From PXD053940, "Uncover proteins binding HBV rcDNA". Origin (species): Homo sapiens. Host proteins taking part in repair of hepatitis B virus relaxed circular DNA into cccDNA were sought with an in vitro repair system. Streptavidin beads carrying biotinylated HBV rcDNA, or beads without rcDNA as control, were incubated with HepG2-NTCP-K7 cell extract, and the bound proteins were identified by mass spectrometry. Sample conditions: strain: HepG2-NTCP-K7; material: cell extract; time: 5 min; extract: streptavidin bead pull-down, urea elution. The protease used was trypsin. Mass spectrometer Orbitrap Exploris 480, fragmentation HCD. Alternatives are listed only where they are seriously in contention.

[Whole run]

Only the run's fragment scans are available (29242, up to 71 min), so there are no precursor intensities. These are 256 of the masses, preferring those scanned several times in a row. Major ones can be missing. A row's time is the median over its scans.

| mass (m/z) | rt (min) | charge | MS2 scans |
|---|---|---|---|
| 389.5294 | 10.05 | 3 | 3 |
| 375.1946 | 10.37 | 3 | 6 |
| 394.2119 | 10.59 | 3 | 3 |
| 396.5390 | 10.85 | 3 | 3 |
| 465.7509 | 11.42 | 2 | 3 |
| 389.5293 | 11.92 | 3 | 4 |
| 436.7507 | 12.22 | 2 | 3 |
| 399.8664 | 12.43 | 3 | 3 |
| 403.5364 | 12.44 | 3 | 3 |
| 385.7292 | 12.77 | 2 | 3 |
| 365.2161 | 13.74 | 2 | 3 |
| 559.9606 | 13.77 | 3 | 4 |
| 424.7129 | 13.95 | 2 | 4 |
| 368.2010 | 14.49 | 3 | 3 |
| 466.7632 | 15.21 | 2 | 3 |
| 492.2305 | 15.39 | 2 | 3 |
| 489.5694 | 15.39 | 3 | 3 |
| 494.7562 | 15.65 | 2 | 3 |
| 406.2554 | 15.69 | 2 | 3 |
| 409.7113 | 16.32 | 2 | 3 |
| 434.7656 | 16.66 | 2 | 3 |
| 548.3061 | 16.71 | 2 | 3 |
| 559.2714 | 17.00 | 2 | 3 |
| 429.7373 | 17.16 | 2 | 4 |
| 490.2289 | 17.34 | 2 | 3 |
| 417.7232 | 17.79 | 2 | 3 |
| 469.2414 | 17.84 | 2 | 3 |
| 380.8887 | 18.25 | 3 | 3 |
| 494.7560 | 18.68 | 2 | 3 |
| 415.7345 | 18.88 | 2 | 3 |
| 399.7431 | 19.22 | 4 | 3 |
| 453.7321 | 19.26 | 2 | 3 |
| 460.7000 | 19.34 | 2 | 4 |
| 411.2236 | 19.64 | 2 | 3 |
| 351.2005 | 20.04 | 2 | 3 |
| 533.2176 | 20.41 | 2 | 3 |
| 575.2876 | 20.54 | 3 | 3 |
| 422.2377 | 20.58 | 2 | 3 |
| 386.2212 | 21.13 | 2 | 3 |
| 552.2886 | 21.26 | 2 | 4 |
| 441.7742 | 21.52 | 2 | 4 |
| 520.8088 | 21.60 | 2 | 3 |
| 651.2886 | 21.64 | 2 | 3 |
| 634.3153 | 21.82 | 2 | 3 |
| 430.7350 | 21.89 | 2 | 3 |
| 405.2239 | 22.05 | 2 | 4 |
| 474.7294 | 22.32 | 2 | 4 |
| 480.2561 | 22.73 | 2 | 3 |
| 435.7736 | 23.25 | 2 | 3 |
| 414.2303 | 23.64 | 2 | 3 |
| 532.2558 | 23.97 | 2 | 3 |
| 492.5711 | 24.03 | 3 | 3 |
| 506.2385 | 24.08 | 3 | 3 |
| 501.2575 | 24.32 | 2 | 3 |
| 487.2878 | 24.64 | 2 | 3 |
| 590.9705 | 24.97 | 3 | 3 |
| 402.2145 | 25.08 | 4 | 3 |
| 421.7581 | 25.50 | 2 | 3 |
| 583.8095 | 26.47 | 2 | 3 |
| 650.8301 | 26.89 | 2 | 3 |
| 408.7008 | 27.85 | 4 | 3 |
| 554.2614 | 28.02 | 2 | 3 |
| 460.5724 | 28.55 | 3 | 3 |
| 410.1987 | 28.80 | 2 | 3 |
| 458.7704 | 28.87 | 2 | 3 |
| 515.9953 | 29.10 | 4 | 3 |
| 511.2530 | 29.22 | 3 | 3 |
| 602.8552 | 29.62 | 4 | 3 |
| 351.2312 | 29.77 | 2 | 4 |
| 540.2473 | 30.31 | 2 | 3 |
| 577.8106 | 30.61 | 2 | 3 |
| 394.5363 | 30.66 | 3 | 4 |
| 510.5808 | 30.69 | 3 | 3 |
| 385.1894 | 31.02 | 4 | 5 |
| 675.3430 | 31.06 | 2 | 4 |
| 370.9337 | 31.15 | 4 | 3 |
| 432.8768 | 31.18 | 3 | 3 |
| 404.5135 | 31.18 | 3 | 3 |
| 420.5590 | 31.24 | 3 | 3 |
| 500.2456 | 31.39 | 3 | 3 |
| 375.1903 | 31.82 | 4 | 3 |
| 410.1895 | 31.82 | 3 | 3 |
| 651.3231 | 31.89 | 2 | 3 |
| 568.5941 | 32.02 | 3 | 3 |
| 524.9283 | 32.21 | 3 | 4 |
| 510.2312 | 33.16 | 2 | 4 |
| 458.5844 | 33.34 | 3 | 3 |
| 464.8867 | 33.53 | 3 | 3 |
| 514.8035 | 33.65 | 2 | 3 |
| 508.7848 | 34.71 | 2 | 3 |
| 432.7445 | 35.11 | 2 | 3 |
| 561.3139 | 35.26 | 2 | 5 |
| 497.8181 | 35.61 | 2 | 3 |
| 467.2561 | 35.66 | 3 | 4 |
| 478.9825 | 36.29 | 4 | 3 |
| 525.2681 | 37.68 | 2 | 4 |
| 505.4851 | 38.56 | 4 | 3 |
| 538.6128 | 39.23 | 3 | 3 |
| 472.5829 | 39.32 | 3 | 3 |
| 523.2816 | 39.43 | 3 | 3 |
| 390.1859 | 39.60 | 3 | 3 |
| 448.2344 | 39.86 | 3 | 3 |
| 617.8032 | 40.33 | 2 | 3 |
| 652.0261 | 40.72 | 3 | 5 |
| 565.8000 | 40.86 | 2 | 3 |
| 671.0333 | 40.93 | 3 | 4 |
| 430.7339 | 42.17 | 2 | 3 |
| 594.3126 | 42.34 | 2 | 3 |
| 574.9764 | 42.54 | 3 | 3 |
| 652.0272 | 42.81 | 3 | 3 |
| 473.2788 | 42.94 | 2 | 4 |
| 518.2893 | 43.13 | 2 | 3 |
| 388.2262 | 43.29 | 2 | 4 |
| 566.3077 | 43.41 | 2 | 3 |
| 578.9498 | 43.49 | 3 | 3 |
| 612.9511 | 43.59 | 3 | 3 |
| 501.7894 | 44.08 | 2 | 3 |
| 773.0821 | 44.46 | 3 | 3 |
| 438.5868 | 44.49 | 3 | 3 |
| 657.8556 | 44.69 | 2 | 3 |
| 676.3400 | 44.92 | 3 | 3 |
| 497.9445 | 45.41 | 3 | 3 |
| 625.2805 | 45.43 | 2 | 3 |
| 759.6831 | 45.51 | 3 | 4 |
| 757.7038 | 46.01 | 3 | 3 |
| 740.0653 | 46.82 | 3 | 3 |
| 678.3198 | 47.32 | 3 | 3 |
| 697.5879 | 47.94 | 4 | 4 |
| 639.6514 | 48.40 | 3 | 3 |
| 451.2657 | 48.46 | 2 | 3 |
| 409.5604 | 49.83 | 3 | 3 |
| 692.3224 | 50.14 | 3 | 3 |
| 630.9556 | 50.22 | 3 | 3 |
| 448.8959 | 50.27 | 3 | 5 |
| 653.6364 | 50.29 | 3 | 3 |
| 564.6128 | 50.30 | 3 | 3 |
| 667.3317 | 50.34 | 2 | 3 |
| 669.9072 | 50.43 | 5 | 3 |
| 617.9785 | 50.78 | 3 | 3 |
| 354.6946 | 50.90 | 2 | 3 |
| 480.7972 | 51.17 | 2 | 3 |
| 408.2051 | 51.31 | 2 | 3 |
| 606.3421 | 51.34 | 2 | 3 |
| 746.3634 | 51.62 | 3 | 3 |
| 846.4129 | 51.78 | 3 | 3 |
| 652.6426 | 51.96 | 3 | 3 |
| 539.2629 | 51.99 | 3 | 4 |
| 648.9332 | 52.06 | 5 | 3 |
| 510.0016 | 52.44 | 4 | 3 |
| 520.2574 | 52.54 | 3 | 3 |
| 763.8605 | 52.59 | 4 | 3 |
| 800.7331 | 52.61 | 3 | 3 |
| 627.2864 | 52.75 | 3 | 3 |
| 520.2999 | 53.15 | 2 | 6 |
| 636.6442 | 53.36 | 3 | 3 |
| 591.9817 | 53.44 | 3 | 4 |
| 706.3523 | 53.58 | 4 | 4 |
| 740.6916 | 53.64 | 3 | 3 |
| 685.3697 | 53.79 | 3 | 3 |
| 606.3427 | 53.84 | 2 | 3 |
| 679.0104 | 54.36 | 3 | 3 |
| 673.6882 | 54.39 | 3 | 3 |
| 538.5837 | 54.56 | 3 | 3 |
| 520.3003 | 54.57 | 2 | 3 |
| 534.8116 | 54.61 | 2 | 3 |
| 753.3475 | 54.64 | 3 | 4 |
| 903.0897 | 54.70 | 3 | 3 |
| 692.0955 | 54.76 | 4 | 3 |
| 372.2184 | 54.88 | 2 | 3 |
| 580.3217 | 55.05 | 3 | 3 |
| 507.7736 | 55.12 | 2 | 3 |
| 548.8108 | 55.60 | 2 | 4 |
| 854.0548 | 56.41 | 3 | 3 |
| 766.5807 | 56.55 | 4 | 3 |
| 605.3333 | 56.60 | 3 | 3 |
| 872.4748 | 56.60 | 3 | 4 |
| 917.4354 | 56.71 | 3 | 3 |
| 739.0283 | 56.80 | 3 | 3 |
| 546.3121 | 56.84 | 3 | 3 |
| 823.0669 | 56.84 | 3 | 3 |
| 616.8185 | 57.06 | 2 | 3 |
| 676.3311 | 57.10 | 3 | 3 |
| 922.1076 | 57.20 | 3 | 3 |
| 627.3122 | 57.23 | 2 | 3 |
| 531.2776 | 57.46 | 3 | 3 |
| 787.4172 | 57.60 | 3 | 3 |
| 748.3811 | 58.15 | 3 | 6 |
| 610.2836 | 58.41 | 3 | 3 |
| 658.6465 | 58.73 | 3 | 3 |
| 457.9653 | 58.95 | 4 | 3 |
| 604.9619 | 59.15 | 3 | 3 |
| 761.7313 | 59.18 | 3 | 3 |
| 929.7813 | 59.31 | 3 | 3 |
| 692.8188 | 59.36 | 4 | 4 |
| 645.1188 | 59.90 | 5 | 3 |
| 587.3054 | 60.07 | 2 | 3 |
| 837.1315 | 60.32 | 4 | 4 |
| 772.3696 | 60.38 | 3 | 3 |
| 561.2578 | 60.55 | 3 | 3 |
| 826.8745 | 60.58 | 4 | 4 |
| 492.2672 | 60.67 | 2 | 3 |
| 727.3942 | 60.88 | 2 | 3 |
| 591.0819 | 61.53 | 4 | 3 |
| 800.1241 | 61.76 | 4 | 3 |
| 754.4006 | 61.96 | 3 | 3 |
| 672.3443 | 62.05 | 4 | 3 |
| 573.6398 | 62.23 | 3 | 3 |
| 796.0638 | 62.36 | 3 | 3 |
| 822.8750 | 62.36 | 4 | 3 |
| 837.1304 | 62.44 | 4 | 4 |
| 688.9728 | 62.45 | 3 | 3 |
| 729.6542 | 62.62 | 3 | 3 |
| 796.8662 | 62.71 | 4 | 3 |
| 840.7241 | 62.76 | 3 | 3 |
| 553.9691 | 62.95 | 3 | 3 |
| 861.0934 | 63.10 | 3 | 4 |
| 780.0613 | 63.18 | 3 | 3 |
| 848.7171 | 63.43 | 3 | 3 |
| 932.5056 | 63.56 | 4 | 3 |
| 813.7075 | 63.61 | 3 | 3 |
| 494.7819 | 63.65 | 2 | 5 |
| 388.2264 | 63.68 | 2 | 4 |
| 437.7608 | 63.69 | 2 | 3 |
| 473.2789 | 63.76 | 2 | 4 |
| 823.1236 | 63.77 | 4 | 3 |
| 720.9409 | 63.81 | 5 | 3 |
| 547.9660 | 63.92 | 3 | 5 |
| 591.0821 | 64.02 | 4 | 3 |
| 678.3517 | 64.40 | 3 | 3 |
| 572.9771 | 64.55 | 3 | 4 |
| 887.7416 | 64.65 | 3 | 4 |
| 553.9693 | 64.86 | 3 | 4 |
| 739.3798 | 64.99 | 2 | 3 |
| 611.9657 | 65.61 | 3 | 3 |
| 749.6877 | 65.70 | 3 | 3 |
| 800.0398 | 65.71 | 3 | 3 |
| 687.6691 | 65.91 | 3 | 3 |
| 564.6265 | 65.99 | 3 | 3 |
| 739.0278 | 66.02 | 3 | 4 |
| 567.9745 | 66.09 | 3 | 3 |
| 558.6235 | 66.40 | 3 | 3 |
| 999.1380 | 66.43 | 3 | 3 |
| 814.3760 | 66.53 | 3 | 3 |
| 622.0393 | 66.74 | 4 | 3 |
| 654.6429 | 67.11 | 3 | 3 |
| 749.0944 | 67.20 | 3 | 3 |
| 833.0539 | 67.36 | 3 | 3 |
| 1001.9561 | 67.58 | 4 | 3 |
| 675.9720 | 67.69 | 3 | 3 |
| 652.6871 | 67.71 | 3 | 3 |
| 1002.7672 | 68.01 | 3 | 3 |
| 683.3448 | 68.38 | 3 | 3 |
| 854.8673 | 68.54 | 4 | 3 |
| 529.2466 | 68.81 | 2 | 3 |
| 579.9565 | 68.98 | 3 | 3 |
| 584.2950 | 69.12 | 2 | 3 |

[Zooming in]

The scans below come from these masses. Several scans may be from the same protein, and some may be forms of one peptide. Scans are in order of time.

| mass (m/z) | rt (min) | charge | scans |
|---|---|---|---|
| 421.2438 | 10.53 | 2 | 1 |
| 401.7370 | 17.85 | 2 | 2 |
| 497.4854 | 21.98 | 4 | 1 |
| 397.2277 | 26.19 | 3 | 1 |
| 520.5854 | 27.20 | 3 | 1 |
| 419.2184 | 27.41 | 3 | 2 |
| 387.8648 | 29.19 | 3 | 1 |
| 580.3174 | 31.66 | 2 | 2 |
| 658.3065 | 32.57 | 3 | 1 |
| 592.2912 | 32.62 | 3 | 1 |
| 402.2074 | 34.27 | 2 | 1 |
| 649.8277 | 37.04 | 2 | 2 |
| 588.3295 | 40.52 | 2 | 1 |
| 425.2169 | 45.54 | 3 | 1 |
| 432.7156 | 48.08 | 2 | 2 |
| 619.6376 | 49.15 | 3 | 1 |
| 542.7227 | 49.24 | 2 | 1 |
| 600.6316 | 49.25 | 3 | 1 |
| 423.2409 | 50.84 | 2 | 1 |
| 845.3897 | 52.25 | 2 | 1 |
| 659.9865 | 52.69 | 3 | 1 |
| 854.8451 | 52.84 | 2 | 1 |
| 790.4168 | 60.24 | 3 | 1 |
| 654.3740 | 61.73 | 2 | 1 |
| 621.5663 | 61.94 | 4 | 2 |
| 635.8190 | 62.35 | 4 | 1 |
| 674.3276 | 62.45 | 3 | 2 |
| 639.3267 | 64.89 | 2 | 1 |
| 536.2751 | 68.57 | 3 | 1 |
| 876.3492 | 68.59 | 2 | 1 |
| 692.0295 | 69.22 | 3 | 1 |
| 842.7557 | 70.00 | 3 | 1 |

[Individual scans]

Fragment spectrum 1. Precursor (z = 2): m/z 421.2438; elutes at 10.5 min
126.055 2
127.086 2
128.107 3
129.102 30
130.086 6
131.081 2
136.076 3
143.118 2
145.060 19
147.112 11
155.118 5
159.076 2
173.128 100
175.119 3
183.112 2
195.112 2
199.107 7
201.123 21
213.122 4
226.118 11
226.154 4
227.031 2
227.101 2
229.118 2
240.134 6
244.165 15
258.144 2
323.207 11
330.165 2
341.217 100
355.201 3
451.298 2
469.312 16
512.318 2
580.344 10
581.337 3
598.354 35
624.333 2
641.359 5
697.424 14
Top candidate: (+43.01)-TVEKPPK
ID confidence: 90%
Protein: Spectrin beta chain, non-erythrocytic 1 (SPTBN1, Q01082) (or a close relative)
Fragment annotation: y1-H2O (129.102); y1-NH3 (130.086); b1 (145.060); y1 (147.112); int. PP (195.112); int. VE-CO (201.123); b2-H2O (226.118); y2-H2O (226.154); int. VE (229.118); int. EK-H2O (240.134); y2 (244.165); int. EK (258.144); y3-H2O (323.207); y3 (341.217); y4-H2O (451.298); y4 (469.312); y5-H2O (580.344); y5 (598.354); y6 (697.424)

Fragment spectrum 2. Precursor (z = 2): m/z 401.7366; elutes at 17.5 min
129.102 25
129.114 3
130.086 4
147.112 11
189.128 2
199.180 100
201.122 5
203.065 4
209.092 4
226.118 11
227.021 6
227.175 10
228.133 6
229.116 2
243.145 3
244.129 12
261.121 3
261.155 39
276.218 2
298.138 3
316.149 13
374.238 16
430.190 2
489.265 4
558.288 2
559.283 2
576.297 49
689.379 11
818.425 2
Top candidate: LISDINK
ID confidence: 99%
Protein: Spectrin beta chain, non-erythrocytic 1 (SPTBN1, Q01082) (or a close relative)
Fragment annotation: y1-H2O (129.102); y1-NH3 (130.086); y1 (147.112); a2 (199.180); int. IS (201.122); int. SD (203.065); b2 (227.175); int. IN (228.133); int. DI (229.116); y2-H2O (243.145); y2-NH3 (244.129); y2 (261.155); int. ISD-H2O (298.138); int. ISD (316.149); y3 (374.238); int. SDIN (430.190); y4 (489.265); y5-H2O (558.288); y5 (576.297); y6 (689.379)

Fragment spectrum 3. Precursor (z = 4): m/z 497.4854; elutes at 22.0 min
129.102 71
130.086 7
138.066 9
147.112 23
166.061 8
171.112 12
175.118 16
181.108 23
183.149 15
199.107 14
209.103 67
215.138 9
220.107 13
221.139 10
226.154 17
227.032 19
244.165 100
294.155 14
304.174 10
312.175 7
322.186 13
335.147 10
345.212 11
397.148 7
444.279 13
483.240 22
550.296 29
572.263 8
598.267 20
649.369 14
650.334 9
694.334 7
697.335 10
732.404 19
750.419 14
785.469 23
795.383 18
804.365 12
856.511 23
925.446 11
Top candidate: (+57.02)-VHLENMGSHDIVDGNHR
ID confidence: 65%
Close rivals: VH(+57.02)LENMGSHDIVDGNHR - 10%; something unlisted - 25%
The fragments leave the site open.
Protein: Spectrin beta chain, non-erythrocytic 1 (SPTBN1, Q01082) (or a close relative), if the peptide is right
Fragment annotation (first sequence): a1 (129.102); y1 (175.118); b2 (294.155); y2 (312.175); int. GSHD (397.148); y4 (483.240); y5 (598.267); y6 (697.335); y8 (925.446)

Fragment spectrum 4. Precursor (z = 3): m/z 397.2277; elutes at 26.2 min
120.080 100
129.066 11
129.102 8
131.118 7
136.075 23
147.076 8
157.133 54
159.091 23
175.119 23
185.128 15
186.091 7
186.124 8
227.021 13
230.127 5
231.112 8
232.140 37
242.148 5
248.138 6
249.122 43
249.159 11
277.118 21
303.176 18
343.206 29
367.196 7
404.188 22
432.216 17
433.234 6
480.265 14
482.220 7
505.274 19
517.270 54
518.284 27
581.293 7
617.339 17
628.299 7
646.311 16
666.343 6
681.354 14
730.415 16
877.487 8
Top candidate: ALQFLK(+57.02)EQR
ID confidence: 75%
Close rivals: something unlisted - 25%
Protein: Spectrin beta chain, non-erythrocytic 1 (SPTBN1, Q01082) (or a close relative), if the peptide is right
Fragment annotation: F immonium (120.080); a2 (157.133); y1 (175.119); b2 (185.128); y2 (303.176); y3 (432.216); y4 (617.339); y5 (730.415); y6 (877.487)

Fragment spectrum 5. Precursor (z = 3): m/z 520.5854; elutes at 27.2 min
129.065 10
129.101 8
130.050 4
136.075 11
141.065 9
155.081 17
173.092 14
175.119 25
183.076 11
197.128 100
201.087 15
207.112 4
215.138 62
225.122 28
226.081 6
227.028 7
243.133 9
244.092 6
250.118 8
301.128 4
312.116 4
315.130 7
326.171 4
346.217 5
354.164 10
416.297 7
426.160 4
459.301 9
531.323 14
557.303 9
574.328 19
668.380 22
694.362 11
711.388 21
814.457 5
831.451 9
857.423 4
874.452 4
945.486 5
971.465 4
Top candidate: ELEAENYHDIK(+43.01)R
ID confidence: 90%
Protein: Spectrin beta chain, non-erythrocytic 1 (SPTBN1, Q01082)
Fragment annotation: Y immonium (136.075); int. EA-CO (173.092); y1 (175.119); int. EA-H2O (183.076); int. EA (201.087); a2 (215.138); b2-H2O (225.122); int. EN-H2O (226.081); b2 (243.133); int. EN (244.092); int. YH (301.128); int. AEN (315.130); y2 (346.217); b3-H2O (354.164); y3 (459.301); y4-NH3 (557.303); y4 (574.328); y5-NH3 (694.362); y5 (711.388); y6-NH3 (857.423); y6 (874.452); y7-NH3 (971.465)

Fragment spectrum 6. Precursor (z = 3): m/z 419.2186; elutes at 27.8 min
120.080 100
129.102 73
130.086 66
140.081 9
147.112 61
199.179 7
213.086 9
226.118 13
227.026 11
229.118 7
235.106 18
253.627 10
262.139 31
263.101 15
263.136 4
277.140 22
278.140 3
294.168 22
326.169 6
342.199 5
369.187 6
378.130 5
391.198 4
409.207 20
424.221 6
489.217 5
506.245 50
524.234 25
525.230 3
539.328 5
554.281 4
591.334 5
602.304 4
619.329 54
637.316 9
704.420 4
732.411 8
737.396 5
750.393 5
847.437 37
Top candidate: HRPDLIDFDK
ID confidence: 99%
Protein: Spectrin beta chain, non-erythrocytic 1 (SPTBN1, Q01082) (or a close relative)
Fragment annotation: F immonium (120.080); y1-H2O (129.102); y1-NH3 (130.086); y1 (147.112); int. PD (213.086); int. DL (229.118); int. DF-CO (235.106); b4++ (253.627); y2 (262.139); int. DF (263.101); b2-NH3 (277.140); b2 (294.168); int. PDL (326.169); int. DLI (342.199); int. RPD (369.187); int. DFD (378.130); y3-H2O (391.198); y3 (409.207); b7++ (424.221); b4-NH3 (489.217); b4 (506.245); y4 (524.234); int. PDLID (554.281); a5 (591.334); b5-NH3 (602.304); b5 (619.329); y5 (637.316); a6 (704.420); b6 (732.411); y6 (750.393); b7 (847.437)

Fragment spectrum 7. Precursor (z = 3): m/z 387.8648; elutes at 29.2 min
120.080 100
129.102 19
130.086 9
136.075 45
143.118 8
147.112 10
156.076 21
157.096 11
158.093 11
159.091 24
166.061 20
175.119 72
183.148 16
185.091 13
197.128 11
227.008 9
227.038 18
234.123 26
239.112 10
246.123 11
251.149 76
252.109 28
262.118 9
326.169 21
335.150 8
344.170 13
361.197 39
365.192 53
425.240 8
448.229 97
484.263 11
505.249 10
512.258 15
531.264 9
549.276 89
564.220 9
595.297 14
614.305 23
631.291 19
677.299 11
Top candidate: IHNFTTSWR
ID confidence: 99%
Protein: Spectrin beta chain, non-erythrocytic 1 (SPTBN1, Q01082)
Fragment annotation: F immonium (120.080); y1-NH3 (158.093); W immonium (159.091); y1 (175.119); int. NF-CO (234.123); b2 (251.149); int. HN (252.109); int. NF (262.118); y2-NH3 (344.170); y2 (361.197); b3 (365.192); y3 (448.229); a4 (484.263); b4 (512.258); y4-H2O (531.264); y4 (549.276); b5-H2O (595.297)

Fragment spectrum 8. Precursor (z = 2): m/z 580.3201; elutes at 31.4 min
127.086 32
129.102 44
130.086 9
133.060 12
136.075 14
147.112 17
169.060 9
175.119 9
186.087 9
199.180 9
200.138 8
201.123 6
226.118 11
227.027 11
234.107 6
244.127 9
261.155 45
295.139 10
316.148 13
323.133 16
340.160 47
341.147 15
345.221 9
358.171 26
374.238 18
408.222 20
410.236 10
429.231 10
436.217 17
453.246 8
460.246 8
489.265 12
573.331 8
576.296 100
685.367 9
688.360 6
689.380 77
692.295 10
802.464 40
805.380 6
Compared with scan 2, this peptide measures about 357.17 Da heavier. Recurring here: scan 2's y1, y2, y3, y4, y5 and y6.
Top candidate: EGK(+43.01)LISDINK
ID confidence: 90%
Protein: Spectrin beta chain, non-erythrocytic 1 (SPTBN1, Q01082)
Fragment annotation: y1-H2O (129.102); y1-NH3 (130.086); y1 (147.112); b2-H2O (169.060); int. IS (201.123); y2-NH3 (244.127); y2 (261.155); int. ISD (316.148); b3-H2O (340.160); b3-NH3 (341.147); b3 (358.171); y3 (374.238); int. LISD (429.231); b4-H2O (453.246); y4 (489.265); y5 (576.296); y6 (689.380); y7 (802.464)

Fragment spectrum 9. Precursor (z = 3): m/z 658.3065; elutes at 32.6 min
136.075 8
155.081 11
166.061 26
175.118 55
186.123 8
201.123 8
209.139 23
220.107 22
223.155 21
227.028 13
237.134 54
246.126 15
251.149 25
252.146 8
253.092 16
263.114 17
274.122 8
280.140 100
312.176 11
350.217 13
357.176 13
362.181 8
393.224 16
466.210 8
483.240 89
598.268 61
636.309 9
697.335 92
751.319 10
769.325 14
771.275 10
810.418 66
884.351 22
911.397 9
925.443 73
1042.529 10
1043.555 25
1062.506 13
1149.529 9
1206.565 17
Top candidate: (+43.01)-VHLENMGSHDIVDGNHR
ID confidence: 85%
Close rivals: something unlisted - 15%
Protein: Spectrin beta chain, non-erythrocytic 1 (SPTBN1, Q01082) (or a close relative)
Fragment annotation: y1 (175.118); int. HL-CO (223.155); int. HL (251.149); a2 (252.146); int. HD (253.092); b2 (280.140); y2 (312.176); int. LEN (357.176); b3 (393.224); y4-NH3 (466.210); y4 (483.240); y5 (598.268); b5 (636.309); y6 (697.335); y7 (810.418); b8 (911.397); y8 (925.443); y9 (1062.506); y10 (1149.529); y11 (1206.565)

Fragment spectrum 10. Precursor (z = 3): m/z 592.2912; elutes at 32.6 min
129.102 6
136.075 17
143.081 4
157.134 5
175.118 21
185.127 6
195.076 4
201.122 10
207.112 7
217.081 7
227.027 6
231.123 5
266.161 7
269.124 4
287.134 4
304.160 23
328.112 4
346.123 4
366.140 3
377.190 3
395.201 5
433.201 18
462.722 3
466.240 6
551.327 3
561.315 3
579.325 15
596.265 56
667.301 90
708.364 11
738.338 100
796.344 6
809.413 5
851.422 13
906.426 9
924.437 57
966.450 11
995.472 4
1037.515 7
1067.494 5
Top candidate: KHEAIETDIAAYEER
ID confidence: 99%
Protein: Spectrin beta chain, non-erythrocytic 1 (SPTBN1, Q01082)
Fragment annotation: Y immonium (136.075); int. AA (143.081); int. AI-CO (157.134); y1 (175.118); int. AI (185.127); int. TD (217.081); b2 (266.161); y2-NH3 (287.134); y2 (304.160); int. ETD-H2O (328.112); int. ETD (346.123); b3-H2O (377.190); b3 (395.201); y3 (433.201); b8++ (462.722); b4 (466.240); a5 (551.327); b5-H2O (561.315); b5 (579.325); y4 (596.265); y5 (667.301); b6 (708.364); y6 (738.338); b7 (809.413); y7 (851.422); b8-H2O (906.426); b8 (924.437); y8 (966.450); b9 (1037.515); y9 (1067.494)

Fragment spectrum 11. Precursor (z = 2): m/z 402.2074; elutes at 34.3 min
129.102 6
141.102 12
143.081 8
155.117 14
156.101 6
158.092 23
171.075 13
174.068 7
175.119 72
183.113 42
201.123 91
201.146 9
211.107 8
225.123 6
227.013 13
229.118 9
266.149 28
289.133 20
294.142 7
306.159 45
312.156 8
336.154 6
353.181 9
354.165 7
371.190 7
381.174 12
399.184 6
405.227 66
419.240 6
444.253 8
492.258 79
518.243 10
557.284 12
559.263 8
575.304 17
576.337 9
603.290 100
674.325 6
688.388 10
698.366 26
Top candidate: DLT(-18.01)SVMR
ID confidence: 90%
Protein: Spectrin beta chain, non-erythrocytic 1 (SPTBN1, Q01082)
Fragment annotation: int. T(-18.01)S-CO (143.081); y1-NH3 (158.092); int. T(-18.01)S (171.075); y1 (175.119); a2 (201.123); b2-H2O (211.107); b2 (229.118); y2-NH3 (289.133); b3-H2O (294.142); y2 (306.159); b3 (312.156); a4 (371.190); b4-H2O (381.174); b4 (399.184); y3 (405.227); y4 (492.258); y5-H2O (557.284); y5 (575.304); y6 (688.388)

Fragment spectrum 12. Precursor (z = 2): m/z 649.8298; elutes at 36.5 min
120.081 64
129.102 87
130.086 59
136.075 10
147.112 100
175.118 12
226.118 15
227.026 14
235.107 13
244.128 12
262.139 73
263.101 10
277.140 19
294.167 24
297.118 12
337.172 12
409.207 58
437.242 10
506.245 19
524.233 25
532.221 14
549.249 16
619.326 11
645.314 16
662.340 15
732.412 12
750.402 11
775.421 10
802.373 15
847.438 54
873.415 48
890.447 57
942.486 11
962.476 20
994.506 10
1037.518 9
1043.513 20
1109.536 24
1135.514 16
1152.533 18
Compared with scan 6, the neutral mass is about 43.01 Da heavier. The peaks in common include that scan's y1, y2, y3, y4 and y6. Shifted by that mass: scan 6's b2 to 337.172, b4 to 549.249, b5 to 662.340, b6 to 775.421, b7 to 890.447.
Top candidate: (+43.01)-HRPDLIDFDK
ID confidence: 85%
Close rivals: something unlisted - 15%
Protein: Spectrin beta chain, non-erythrocytic 1 (SPTBN1, Q01082) (or a close relative)
Fragment annotation: F immonium (120.081); y1-H2O (129.102); y1-NH3 (130.086); y1 (147.112); int. DF-CO (235.107); y2-H2O (244.128); y2 (262.139); int. DF (263.101); b2 (337.172); y3 (409.207); y4 (524.233); b4-NH3 (532.221); b4 (549.249); b5-NH3 (645.314); b5 (662.340); y6 (750.402); b6 (775.421); b7-NH3 (873.415); b7 (890.447); y8 (962.476); b8 (1037.518); b9-NH3 (1135.514); b9 (1152.533)

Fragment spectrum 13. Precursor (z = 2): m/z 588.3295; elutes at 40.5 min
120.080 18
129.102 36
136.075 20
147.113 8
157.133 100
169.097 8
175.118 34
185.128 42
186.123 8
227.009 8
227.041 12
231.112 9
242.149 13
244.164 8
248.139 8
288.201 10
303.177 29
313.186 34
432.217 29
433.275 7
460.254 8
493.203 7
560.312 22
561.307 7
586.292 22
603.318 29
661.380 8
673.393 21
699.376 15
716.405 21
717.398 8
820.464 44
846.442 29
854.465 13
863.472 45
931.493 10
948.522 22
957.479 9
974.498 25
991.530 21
Top candidate: ALQFLK(+43.01)EQR
ID confidence: 90%
Protein: Spectrin beta chain, non-erythrocytic 1 (SPTBN1, Q01082) (or a close relative)
Fragment annotation: F immonium (120.080); a2 (157.133); y1 (175.118); b2 (185.128); int. LQ (242.149); y2 (303.177); b3 (313.186); y3 (432.217); b4 (460.254); y4-NH3 (586.292); y4 (603.318); y5-NH3 (699.376); y5 (716.405); y6-NH3 (846.442); y6 (863.472); y7-NH3 (974.498); y7 (991.530)

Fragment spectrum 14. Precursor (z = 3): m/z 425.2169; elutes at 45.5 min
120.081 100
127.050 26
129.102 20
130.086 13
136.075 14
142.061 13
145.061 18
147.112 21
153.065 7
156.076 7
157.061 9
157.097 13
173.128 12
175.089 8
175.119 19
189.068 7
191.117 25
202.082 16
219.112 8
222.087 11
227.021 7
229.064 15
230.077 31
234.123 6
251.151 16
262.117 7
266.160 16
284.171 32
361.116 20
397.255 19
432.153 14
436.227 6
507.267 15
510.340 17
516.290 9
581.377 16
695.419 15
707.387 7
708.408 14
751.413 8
Top candidate: (+57.02)-DGMAFNALIHK
ID confidence: 75%
Close rivals: something unlisted - 25%
Protein: Spectrin beta chain, non-erythrocytic 1 (SPTBN1, Q01082), if the peptide is right
Fragment annotation: F immonium (120.081); y1-H2O (129.102); y1-NH3 (130.086); a1 (145.061); y1 (147.112); int. GM (189.068); int. AF-CO (191.117); a2 (202.082); int. AF (219.112); b2 (230.077); int. FN-CO (234.123); int. IH (251.151); int. FN (262.117); y2-H2O (266.160); y2 (284.171); b3 (361.116); y3 (397.255); b4 (432.153); y4 (510.340); y5 (581.377); y6 (695.419)

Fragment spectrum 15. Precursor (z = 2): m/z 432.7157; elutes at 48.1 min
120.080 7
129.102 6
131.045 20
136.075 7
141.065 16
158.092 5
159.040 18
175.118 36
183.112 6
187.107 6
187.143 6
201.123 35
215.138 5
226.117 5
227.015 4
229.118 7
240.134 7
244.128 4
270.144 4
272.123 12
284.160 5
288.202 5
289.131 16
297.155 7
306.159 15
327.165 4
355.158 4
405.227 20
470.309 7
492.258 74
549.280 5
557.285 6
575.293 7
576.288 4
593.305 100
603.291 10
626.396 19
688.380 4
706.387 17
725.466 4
Against scan 11, this peptide measures about 61.02 Da heavier. Recurring here: scan 11's y1, y2, y3 and y4.
Top candidate: (+43.01)-DLTSVMR
ID confidence: 90%
Protein: Spectrin beta chain, non-erythrocytic 1 (SPTBN1, Q01082)
Fragment annotation: a1 (131.045); y1-NH3 (158.092); b1 (159.040); y1 (175.118); int. SV (187.107); int. LT-CO (187.143); int. LT (215.138); a2 (244.128); b2 (272.123); y2-NH3 (289.131); y5++ (297.155); y2 (306.159); b3-H2O (355.158); y3 (405.227); y4 (492.258); y5-H2O (575.293); y5 (593.305); y6-H2O (688.380); y6 (706.387)

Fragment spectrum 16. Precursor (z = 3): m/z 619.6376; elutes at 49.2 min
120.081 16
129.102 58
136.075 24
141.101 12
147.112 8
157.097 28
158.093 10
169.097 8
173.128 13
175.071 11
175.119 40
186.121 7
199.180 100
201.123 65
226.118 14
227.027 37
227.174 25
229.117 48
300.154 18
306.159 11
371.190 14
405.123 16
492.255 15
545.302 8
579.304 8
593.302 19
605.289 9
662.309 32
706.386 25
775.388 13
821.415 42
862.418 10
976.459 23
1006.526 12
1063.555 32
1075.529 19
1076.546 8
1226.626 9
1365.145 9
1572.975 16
Compared with scan 15, the neutral mass is about 992.47 Da heavier. The peaks in common include that scan's y1, y2, y4, y5 and y6.
Top candidate: ILSSDDYGK(+57.02)DLTSVMR
ID confidence: 70%
Close rivals: something unlisted - 30%
Protein: Spectrin beta chain, non-erythrocytic 1 (SPTBN1, Q01082), if the peptide is right
Fragment annotation: Y immonium (136.075); y1-NH3 (158.093); int. LS-CO (173.128); int. SS (175.071); y1 (175.119); a2 (199.180); int. LS (201.123); b2 (227.174); int. DL (229.117); y2 (306.159); int. SSDD (405.123); y4 (492.255); y5 (593.302); y10-NH3++ (605.289); y11-H2O++ (662.309); y6 (706.386); y7 (821.415); y8 (1006.526); y9 (1063.555); y10 (1226.626)

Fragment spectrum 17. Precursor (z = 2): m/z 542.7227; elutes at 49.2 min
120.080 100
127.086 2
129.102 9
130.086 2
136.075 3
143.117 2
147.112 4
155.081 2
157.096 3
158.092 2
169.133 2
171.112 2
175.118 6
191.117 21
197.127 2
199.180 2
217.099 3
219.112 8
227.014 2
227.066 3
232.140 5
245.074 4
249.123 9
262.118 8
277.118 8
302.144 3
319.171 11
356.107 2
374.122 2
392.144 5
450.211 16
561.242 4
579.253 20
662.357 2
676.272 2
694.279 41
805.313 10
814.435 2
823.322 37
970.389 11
Top candidate: (+43.01)-AFEDEMSGR
ID confidence: 85%
Close rivals: something unlisted - 15%
Protein: Spectrin beta chain, non-erythrocytic 1 (SPTBN1, Q01082)
Fragment annotation: F immonium (120.080); y1-NH3 (158.092); y1 (175.118); y4-NH3++ (217.099); int. ED-H2O (227.066); y2 (232.140); int. ED (245.074); int. FE-CO (249.123); b2 (262.118); int. FE (277.118); y3-NH3 (302.144); y3 (319.171); int. FED (392.144); y4 (450.211); y5-H2O (561.242); y5 (579.253); y6-H2O (676.272); y6 (694.279); y7-H2O (805.313); y7 (823.322); y8 (970.389)

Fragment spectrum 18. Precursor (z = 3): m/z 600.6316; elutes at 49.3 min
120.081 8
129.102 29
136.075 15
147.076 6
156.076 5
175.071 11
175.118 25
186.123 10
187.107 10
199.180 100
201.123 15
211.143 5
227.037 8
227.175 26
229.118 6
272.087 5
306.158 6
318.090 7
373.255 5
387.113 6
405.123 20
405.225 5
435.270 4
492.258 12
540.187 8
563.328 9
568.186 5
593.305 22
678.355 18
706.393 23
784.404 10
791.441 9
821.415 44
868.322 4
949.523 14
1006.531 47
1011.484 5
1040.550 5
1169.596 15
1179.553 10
Against scan 15, this peptide measures about 935.46 Da heavier. Recurring here: that scan's y1, y2, y3, y4, y5 and y6.
Top candidate: ILSSDDYGKDLTSVMR
ID confidence: 99%
Protein: Spectrin beta chain, non-erythrocytic 1 (SPTBN1, Q01082)
Fragment annotation: Y immonium (136.075); int. SS-CO (147.076); int. SS (175.071); y1 (175.118); int. GK (186.123); int. SV (187.107); a2 (199.180); int. LS (201.123); b2 (227.175); int. DL (229.118); y2 (306.158); int. SDD (318.090); int. SSDD (405.123); y3 (405.225); y4 (492.258); y5 (593.305); y6 (706.393); y7 (821.415); y9 (1006.531); y10 (1169.596)
Looks chimeric with: KPLFHGDSEIDQLFR (3+, m/z 601.31): y3 (435.270); y4 (563.328); y5 (678.355); y6 (791.441); b9 (1011.484); y10 (1179.553)

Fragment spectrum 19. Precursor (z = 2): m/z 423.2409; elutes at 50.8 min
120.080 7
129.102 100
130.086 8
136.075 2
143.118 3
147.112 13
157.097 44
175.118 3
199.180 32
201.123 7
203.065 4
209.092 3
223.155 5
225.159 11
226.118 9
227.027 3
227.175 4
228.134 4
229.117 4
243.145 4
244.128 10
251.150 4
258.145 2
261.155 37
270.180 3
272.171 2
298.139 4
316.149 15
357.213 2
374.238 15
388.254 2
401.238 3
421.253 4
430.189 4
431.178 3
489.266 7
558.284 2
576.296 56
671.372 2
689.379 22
Against scan 2, the neutral mass is about 43.01 Da heavier. Recurring here: scan 2's y1, y2, y3, y4, y5 and y6. Shifted by that mass: that scan's b2 to 270.180.
Top candidate: (+43.01)-LISDINK
ID confidence: 90%
Protein: Spectrin beta chain, non-erythrocytic 1 (SPTBN1, Q01082) (or a close relative)
Fragment annotation: a1 (129.102); y1-NH3 (130.086); y1 (147.112); b1 (157.097); int. IS (201.123); int. SD (203.065); int. IN (228.134); int. DI (229.117); y2-H2O (243.145); y2-NH3 (244.128); y2 (261.155); b2 (270.180); int. ISD-H2O (298.139); int. ISD (316.149); b3 (357.213); y3 (374.238); int. SDIN (430.189); y4 (489.266); y5-H2O (558.284); y5 (576.296); y6-H2O (671.372); y6 (689.379)

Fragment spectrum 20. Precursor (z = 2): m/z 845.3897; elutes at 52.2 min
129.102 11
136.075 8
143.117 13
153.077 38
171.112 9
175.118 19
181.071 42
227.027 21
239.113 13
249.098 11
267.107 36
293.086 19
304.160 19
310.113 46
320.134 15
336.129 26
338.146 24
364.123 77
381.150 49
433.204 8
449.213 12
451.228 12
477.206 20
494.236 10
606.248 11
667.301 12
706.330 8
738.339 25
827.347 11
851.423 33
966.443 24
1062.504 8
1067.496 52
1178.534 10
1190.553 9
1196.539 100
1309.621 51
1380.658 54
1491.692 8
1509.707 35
Compared with scan 10, the neutral mass is about 85.09 Da lighter. Recurring here: scan 10's y1, y2, y3, y5, y6, y7, y8 and y9. Moved by the same mass: scan 10's b2 to 181.071 (b1 here), b3 to 310.113 (b2 here), b4 to 381.150 (b3 here), b5 to 494.236 (b4 here).
Top candidate: (+43.01)-HEAIETDIAAYEER
ID confidence: 90%
Protein: Spectrin beta chain, non-erythrocytic 1 (SPTBN1, Q01082)
Fragment annotation: Y immonium (136.075); a1 (153.077); y1 (175.118); b1 (181.071); y2 (304.160); b2 (310.113); b3 (381.150); y3 (433.204); b4 (494.236); y5 (667.301); y6 (738.339); y7 (851.423); y8 (966.443); y9 (1067.496); y10-H2O (1178.534); y10 (1196.539); y11 (1309.621); y12 (1380.658); y13-H2O (1491.692); y13 (1509.707)

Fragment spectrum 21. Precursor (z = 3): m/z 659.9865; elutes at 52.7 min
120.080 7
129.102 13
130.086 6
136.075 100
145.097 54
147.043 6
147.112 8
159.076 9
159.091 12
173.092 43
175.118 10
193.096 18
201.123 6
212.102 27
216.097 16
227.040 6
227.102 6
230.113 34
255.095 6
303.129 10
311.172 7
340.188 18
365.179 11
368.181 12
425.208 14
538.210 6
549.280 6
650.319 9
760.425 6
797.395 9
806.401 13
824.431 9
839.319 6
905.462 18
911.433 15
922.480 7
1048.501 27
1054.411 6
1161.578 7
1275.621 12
Top candidate: TAGYPNVNIHNFTTSWR
ID confidence: 90%
Protein: Spectrin beta chain, non-erythrocytic 1 (SPTBN1, Q01082)
Fragment annotation: F immonium (120.080); Y immonium (136.075); a2 (145.097); W immonium (159.091); b2 (173.092); y1 (175.118); b3-H2O (212.102); b3 (230.113); int. PNV (311.172); y4 (549.280); y5 (650.319); y6 (797.395); y7 (911.433); y8 (1048.501); y9 (1161.578); y10 (1275.621)

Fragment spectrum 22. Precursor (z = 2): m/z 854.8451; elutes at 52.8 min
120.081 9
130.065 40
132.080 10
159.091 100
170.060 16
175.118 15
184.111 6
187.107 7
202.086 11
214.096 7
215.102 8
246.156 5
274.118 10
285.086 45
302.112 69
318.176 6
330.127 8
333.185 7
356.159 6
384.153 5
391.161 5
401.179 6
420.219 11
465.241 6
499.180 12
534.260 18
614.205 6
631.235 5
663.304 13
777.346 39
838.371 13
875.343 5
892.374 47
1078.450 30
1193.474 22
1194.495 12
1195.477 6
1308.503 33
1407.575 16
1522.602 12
Top candidate: WDVDDWDNENSSAR
ID confidence: 99%
Protein: Spectrin beta chain, non-erythrocytic 1 (SPTBN1, Q01082)
Fragment annotation: W immonium (159.091); y1 (175.118); int. DV-CO (187.107); int. DV (215.102); y2 (246.156); a2 (274.118); b2 (302.112); int. DVD (330.127); y3 (333.185); b3 (401.179); y4 (420.219); y5 (534.260); b5 (631.235); y6 (663.304); y7 (777.346); y8-NH3 (875.343); y8 (892.374); y9 (1078.450); y10 (1193.474); y11 (1308.503); y12 (1407.575); y13 (1522.602)

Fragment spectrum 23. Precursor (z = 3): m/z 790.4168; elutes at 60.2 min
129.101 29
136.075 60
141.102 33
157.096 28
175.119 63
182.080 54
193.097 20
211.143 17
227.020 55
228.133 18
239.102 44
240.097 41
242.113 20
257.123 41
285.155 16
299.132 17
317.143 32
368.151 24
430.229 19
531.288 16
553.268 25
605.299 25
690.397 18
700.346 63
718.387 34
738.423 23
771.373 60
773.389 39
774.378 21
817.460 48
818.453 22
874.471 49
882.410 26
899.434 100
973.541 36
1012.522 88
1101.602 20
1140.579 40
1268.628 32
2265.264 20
Top candidate: (+57.02)-KFANSLVGVQQQLQAFNTYR
ID confidence: 20%
Close rivals: K(+57.02)FANSLVGVQQQLQAFNTYR - 5%; something unlisted - 75%
The fragments leave the site open.
Protein: Spectrin beta chain, non-erythrocytic 1 (SPTBN1, Q01082), if the peptide is right
Fragment annotation (first sequence): int. VG-CO (129.101); Y immonium (136.075); int. VG (157.096); y1 (175.119); int. VQ (228.133); int. QQ (257.123); int. GVQ (285.155); y4 (553.268); b5 (605.299); y5 (700.346); b6 (718.387); y6 (771.373); b7 (817.460); b8 (874.471); y7-NH3 (882.410); y7 (899.434); b9 (973.541); y8 (1012.522); b10 (1101.602); y9 (1140.579); y10 (1268.628)

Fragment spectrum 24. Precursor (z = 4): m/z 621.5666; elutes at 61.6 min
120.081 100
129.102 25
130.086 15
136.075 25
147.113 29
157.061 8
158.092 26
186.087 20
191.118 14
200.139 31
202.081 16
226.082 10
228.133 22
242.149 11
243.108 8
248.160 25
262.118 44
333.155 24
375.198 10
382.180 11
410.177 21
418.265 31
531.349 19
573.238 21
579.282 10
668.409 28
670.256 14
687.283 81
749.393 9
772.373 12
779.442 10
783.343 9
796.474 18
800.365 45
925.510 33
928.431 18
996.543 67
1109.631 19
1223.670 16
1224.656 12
Top candidate: SNAHYNLQNAFNLAEQHLGLTK
ID confidence: 99%
Protein: Spectrin beta chain, non-erythrocytic 1 (SPTBN1, Q01082)
Fragment annotation: F immonium (120.081); y1-H2O (129.102); y1-NH3 (130.086); Y immonium (136.075); y1 (147.113); int. NA-CO (158.092); int. NA (186.087); int. NL-CO (200.139); b2 (202.081); int. NL (228.133); int. LQ (242.149); int. QN (243.108); y2 (248.160); int. FN (262.118); int. NAF (333.155); a4 (382.180); b4 (410.177); y4 (418.265); y5 (531.349); b5 (573.238); y6 (668.409); b6-NH3 (670.256); b6 (687.283); a7 (772.373); y7-NH3 (779.442); b7-NH3 (783.343); y7 (796.474); b7 (800.365); y8 (925.510); b8 (928.431); y9 (996.543); y10 (1109.631); y11 (1223.670)

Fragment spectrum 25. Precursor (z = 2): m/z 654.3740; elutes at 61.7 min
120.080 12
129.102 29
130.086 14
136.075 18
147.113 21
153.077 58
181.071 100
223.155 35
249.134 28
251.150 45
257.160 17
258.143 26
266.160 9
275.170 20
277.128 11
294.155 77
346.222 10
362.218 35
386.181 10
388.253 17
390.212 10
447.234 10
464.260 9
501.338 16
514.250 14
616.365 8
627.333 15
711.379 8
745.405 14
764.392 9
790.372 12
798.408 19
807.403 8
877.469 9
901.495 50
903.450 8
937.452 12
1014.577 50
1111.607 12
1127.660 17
Top candidate: (+43.01)-HLLGVEDLLQK
ID confidence: 90%
Protein: Spectrin beta chain, non-erythrocytic 1 (SPTBN1, Q01082)
Fragment annotation: y1-H2O (129.102); y1-NH3 (130.086); y1 (147.113); a1 (153.077); b1 (181.071); y2-H2O (257.160); y2-NH3 (258.143); a2 (266.160); y2 (275.170); b2 (294.155); y3 (388.253); b4 (464.260); y4 (501.338); y5 (616.365); y6 (745.405); b7 (807.403); y8 (901.495); y9 (1014.577); y10 (1127.660)

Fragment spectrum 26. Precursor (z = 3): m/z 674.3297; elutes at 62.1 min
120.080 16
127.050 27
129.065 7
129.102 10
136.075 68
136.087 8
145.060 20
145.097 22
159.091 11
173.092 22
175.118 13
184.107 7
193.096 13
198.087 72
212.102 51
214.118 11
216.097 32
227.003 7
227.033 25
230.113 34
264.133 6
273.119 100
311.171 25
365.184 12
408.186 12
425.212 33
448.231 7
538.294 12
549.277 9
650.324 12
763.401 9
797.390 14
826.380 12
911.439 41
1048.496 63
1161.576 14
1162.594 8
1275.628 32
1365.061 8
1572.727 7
Against scan 21, the neutral mass is about 43.03 Da heavier. The peaks in common include scan 21's y1, y4, y5, y6, y7, y8, y9 and y10.
Top candidate: (+43.01)-TAGYPNVNIHNFTTSWR
ID confidence: 90%
Protein: Spectrin beta chain, non-erythrocytic 1 (SPTBN1, Q01082)
Fragment annotation: F immonium (120.080); int. AG (129.065); Y immonium (136.075); b1 (145.060); W immonium (159.091); y1 (175.118); int. PN-CO (184.107); b2-H2O (198.087); int. PN (212.102); int. NV (214.118); b2 (216.097); b3 (273.119); int. PNV (311.171); int. PNVN (425.212); y3 (448.231); int. PNVNI (538.294); y4 (549.277); y5 (650.324); y6 (797.390); y7 (911.439); y8 (1048.496); y9 (1161.576); y10 (1275.628)

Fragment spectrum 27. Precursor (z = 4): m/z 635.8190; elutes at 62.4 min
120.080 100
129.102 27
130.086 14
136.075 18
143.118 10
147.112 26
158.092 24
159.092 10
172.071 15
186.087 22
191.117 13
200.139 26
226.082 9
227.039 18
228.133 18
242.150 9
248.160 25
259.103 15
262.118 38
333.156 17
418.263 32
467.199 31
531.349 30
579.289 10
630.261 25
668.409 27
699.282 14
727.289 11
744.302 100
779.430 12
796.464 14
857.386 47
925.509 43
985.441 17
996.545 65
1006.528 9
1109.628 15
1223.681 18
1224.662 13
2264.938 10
Relative to scan 24, the neutral mass is about 57.01 Da heavier. Shared peaks include that scan's y4, y5, y6, y7, y8, y9, y10 and y11. Moved by the same mass: scan 24's b4 to 467.199, b5 to 630.261, b6 to 744.302, b7 to 857.386, b8 to 985.441.
Top candidate: (+57.02)-SNAHYNLQNAFNLAEQHLGLTK
ID confidence: 70%
Close rivals: something unlisted - 30%
Protein: Spectrin beta chain, non-erythrocytic 1 (SPTBN1, Q01082), if the peptide is right
Fragment annotation: F immonium (120.080); y1-H2O (129.102); y1-NH3 (130.086); Y immonium (136.075); y1 (147.112); int. NA-CO (158.092); int. NA (186.087); int. NL-CO (200.139); int. NL (228.133); int. LQ (242.150); y2 (248.160); b2 (259.103); int. FN (262.118); int. NAF (333.156); y4 (418.263); b4 (467.199); y5 (531.349); b5 (630.261); y6 (668.409); b6 (744.302); y7 (796.464); b7 (857.386); y8 (925.509); b8 (985.441); y9 (996.545); y10 (1109.628); y11 (1223.681)

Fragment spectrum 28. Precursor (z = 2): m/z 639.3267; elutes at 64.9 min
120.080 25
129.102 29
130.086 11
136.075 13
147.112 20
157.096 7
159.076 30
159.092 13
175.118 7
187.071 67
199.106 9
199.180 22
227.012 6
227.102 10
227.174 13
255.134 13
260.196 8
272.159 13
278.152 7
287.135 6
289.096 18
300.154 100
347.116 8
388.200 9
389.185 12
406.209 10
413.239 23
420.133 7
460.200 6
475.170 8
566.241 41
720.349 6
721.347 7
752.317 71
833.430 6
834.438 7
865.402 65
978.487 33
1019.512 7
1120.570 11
Top candidate: DALLLWC(+57.02)QMK
ID confidence: 90%
Protein: Spectrin beta chain, non-erythrocytic 1 (SPTBN1, Q01082) (or a close relative)
Fragment annotation: y1-H2O (129.102); y1-NH3 (130.086); y1 (147.112); a2 (159.076); W immonium (159.092); b2 (187.071); int. LL-CO (199.180); int. LL (227.174); a3 (272.159); y2 (278.152); int. C(+57.02)Q (289.096); b3 (300.154); int. WC(+57.02) (347.116); y3-H2O (388.200); y3-NH3 (389.185); y3 (406.209); b4 (413.239); int. C(+57.02)QM (420.133); int. LWC(+57.02) (460.200); y4 (566.241); y5 (752.317); y6 (865.402); y7 (978.487)

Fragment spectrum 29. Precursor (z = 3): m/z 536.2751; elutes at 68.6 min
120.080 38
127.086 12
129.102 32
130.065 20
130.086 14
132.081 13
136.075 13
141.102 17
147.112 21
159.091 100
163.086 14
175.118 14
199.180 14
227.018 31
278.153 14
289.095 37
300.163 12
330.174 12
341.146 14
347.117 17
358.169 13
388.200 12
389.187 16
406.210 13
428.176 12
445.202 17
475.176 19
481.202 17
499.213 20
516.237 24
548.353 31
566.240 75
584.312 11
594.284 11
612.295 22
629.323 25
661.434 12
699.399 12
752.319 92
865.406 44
Relative to scan 28, this peptide measures about 329.16 Da heavier. The peaks in common include that scan's y1, y2, y3, y4, y5 and y6. Moved by the same mass: that scan's b2 to 516.237 (b5 here), b3 to 629.323 (b6 here).
Top candidate: (+43.01)-SAKDALLLWC(+57.02)QMK
ID confidence: 55%
Close rivals: SAK(+43.01)DALLLWC(+57.02)QMK - 35%
The fragments leave the site open.
Protein: Spectrin beta chain, non-erythrocytic 1 (SPTBN1, Q01082) (or a close relative)
Fragment annotation (first sequence): y1-H2O (129.102); y1-NH3 (130.086); y1 (147.112); W immonium (159.091); y2 (278.153); int. C(+57.02)Q (289.095); b3 (330.174); int. WC(+57.02) (347.117); y3-H2O (388.200); y3-NH3 (389.187); y3 (406.210); b4-NH3 (428.176); b4 (445.202); int. WC(+57.02)Q (475.176); b5-NH3 (499.213); b5 (516.237); y4 (566.240); b6-NH3 (612.295); b6 (629.323); y5 (752.319); y6 (865.406)

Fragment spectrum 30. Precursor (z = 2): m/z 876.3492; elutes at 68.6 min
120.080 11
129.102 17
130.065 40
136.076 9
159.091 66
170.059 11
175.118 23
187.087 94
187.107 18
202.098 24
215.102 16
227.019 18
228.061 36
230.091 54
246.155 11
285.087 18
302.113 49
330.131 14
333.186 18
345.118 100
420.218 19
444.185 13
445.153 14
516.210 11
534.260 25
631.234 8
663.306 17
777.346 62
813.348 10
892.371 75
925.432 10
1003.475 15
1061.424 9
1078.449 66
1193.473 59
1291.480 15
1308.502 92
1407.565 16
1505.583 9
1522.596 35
Relative to scan 22, this peptide measures about 43.01 Da heavier. The peaks in common include scan 22's y6, y7, y8, y9, y10, y11, y12 and y13. Moved by the same mass: that scan's b2 to 345.118, b3 to 444.185.
Top candidate: (+43.01)-WDVDDWDNENSSAR
ID confidence: 85%
Close rivals: something unlisted - 15%
Protein: Spectrin beta chain, non-erythrocytic 1 (SPTBN1, Q01082)
Fragment annotation: W immonium (159.091); y1 (175.118); int. DV-CO (187.107); a1 (202.098); int. DV (215.102); b1 (230.091); y2 (246.155); int. DW (302.113); int. DVD (330.131); y3 (333.186); b2 (345.118); y4 (420.218); b3 (444.185); int. DVDD (445.153); int. VDDW (516.210); y5 (534.260); y6 (663.306); y7 (777.346); y8 (892.371); y9-NH3 (1061.424); y9 (1078.449); y10 (1193.473); y11-NH3 (1291.480); y11 (1308.502); y12 (1407.565); y13 (1522.596)

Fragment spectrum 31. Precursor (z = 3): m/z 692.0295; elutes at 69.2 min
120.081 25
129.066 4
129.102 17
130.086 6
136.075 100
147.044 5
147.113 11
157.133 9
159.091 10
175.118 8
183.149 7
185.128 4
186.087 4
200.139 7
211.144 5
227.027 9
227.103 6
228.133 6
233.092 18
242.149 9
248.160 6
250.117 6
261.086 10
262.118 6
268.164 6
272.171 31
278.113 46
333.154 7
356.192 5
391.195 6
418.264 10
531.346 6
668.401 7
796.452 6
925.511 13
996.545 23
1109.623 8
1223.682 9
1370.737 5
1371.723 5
Against scan 24, this peptide measures about 409.17 Da lighter. Recurring here: scan 24's y2, y4, y5, y6, y8, y9, y10 and y11. Shifted by that mass: that scan's b6 to 278.113 (b2 here), b7 to 391.195 (b3 here).
Top candidate: YNLQNAFNLAEQHLGLTK
ID confidence: 99%
Protein: Spectrin beta chain, non-erythrocytic 1 (SPTBN1, Q01082)
Fragment annotation: F immonium (120.081); y1-H2O (129.102); y1-NH3 (130.086); Y immonium (136.075); y1 (147.113); int. LA-CO (157.133); int. LA (185.128); int. NA (186.087); int. NL-CO (200.139); int. NL (228.133); int. LQ (242.149); y2 (248.160); a2 (250.117); b2-NH3 (261.086); int. FN (262.118); b2 (278.113); int. NAF (333.154); int. NLQ (356.192); b3 (391.195); y4 (418.264); y5 (531.346); y6 (668.401); y8 (925.511); y9 (996.545); y10 (1109.623); y11 (1223.682); y12 (1370.737)

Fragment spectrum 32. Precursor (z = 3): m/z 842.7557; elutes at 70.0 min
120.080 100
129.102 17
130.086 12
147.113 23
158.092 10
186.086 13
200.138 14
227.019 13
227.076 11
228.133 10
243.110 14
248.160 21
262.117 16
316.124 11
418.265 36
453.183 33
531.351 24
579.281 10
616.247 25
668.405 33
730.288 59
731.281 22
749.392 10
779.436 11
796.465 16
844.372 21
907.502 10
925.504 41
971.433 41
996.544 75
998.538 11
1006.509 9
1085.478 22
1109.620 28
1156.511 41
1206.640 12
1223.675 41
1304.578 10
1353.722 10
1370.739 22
Compared with scan 24, this peptide measures about 43.01 Da heavier. Recurring here: scan 24's y4, y5, y6, y7, y8, y9, y10 and y11. Shifted by that mass: scan 24's b4 to 453.183, b5 to 616.247, b6 to 730.288, b8 to 971.433.
Top candidate: (+43.01)-SNAHYNLQNAFNLAEQHLGLTK
ID confidence: 90%
Protein: Spectrin beta chain, non-erythrocytic 1 (SPTBN1, Q01082)
Fragment annotation: F immonium (120.080); y1-H2O (129.102); y1-NH3 (130.086); y1 (147.113); int. NA-CO (158.092); int. NA (186.086); int. NL-CO (200.138); b2-H2O (227.076); int. NL (228.133); int. QN (243.110); y2 (248.160); int. FN (262.117); b3 (316.124); y4 (418.265); b4 (453.183); y5 (531.351); b5 (616.247); y6 (668.405); b6 (730.288); y7-NH3 (779.436); y7 (796.465); y8-H2O (907.502); y8 (925.504); b8 (971.433); y9 (996.544); b9 (1085.478); y10 (1109.620); b10 (1156.511); y11-NH3 (1206.640); y11 (1223.675); y12-NH3 (1353.722); y12 (1370.739)

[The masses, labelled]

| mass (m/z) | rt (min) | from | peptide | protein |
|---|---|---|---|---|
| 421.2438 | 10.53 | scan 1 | (+43.01)-TVEKPPK | SPTBN1 (or a close relative) |
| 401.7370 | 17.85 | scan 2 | LISDINK | SPTBN1 (or a close relative) |
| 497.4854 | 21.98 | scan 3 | (+57.02)-VHLENMGSHDIVDGNHR (uncertain) | SPTBN1 (or a close relative), if the peptide is right |
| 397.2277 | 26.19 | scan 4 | ALQFLK(+57.02)EQR (uncertain) | SPTBN1 (or a close relative), if the peptide is right |
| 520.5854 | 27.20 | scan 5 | ELEAENYHDIK(+43.01)R | SPTBN1 |
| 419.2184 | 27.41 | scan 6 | HRPDLIDFDK | SPTBN1 (or a close relative) |
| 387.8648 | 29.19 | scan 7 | IHNFTTSWR | SPTBN1 |
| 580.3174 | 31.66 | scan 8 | EGK(+43.01)LISDINK | SPTBN1 |
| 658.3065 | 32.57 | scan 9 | (+43.01)-VHLENMGSHDIVDGNHR | SPTBN1 (or a close relative) |
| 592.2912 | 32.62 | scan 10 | KHEAIETDIAAYEER | SPTBN1 |
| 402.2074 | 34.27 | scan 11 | DLT(-18.01)SVMR | SPTBN1 |
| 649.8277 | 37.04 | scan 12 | (+43.01)-HRPDLIDFDK | SPTBN1 (or a close relative) |
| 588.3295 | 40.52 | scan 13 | ALQFLK(+43.01)EQR | SPTBN1 (or a close relative) |
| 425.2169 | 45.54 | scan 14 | (+57.02)-DGMAFNALIHK (uncertain) | SPTBN1, if the peptide is right |
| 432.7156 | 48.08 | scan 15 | (+43.01)-DLTSVMR | SPTBN1 |
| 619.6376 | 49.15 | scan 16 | ILSSDDYGK(+57.02)DLTSVMR (uncertain) | SPTBN1, if the peptide is right |
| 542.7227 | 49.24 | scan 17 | (+43.01)-AFEDEMSGR | SPTBN1 |
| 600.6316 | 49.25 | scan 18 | ILSSDDYGKDLTSVMR | SPTBN1 |
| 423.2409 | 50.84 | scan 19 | (+43.01)-LISDINK | SPTBN1 (or a close relative) |
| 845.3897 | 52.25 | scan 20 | (+43.01)-HEAIETDIAAYEER | SPTBN1 |
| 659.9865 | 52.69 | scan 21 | TAGYPNVNIHNFTTSWR | SPTBN1 |
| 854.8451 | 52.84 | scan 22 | WDVDDWDNENSSAR | SPTBN1 |
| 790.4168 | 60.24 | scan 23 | (+57.02)-KFANSLVGVQQQLQAFNTYR (only a guess) | SPTBN1, if the peptide is right |
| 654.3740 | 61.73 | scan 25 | (+43.01)-HLLGVEDLLQK | SPTBN1 |
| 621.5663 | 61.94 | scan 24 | SNAHYNLQNAFNLAEQHLGLTK | SPTBN1 |
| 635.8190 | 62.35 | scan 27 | (+57.02)-SNAHYNLQNAFNLAEQHLGLTK (uncertain) | SPTBN1, if the peptide is right |
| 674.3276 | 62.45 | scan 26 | (+43.01)-TAGYPNVNIHNFTTSWR | SPTBN1 |
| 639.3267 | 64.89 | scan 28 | DALLLWC(+57.02)QMK | SPTBN1 (or a close relative) |
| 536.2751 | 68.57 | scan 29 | (+43.01)-SAKDALLLWC(+57.02)QMK (site uncertain) | SPTBN1 (or a close relative) |
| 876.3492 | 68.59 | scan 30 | (+43.01)-WDVDDWDNENSSAR | SPTBN1 |
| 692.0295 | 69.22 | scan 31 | YNLQNAFNLAEQHLGLTK | SPTBN1 |
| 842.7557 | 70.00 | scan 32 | (+43.01)-SNAHYNLQNAFNLAEQHLGLTK | SPTBN1 |

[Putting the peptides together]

- Scans 1, 2, 5, 6, 7, 8, 9, 10, 11, 12, 13, 15, 17, 18, 19, 20, 21, 22, 24, 25, 26, 28, 29, 30, 31 and 32: 20 peptides of Spectrin beta chain, non-erythrocytic 1 (SPTBN1, Q01082). These scans cover residues 25-38, 119-144, 174-203, 215-224, 228-249, 349-355, 385-394, 463-477, 487-498, 559-569, 660-675 and 682-690 of its 2364 residues. 7 of the peptides could also come from a close relative. Scans 3, 4, 14, 16, 23 and 27 may belong here too.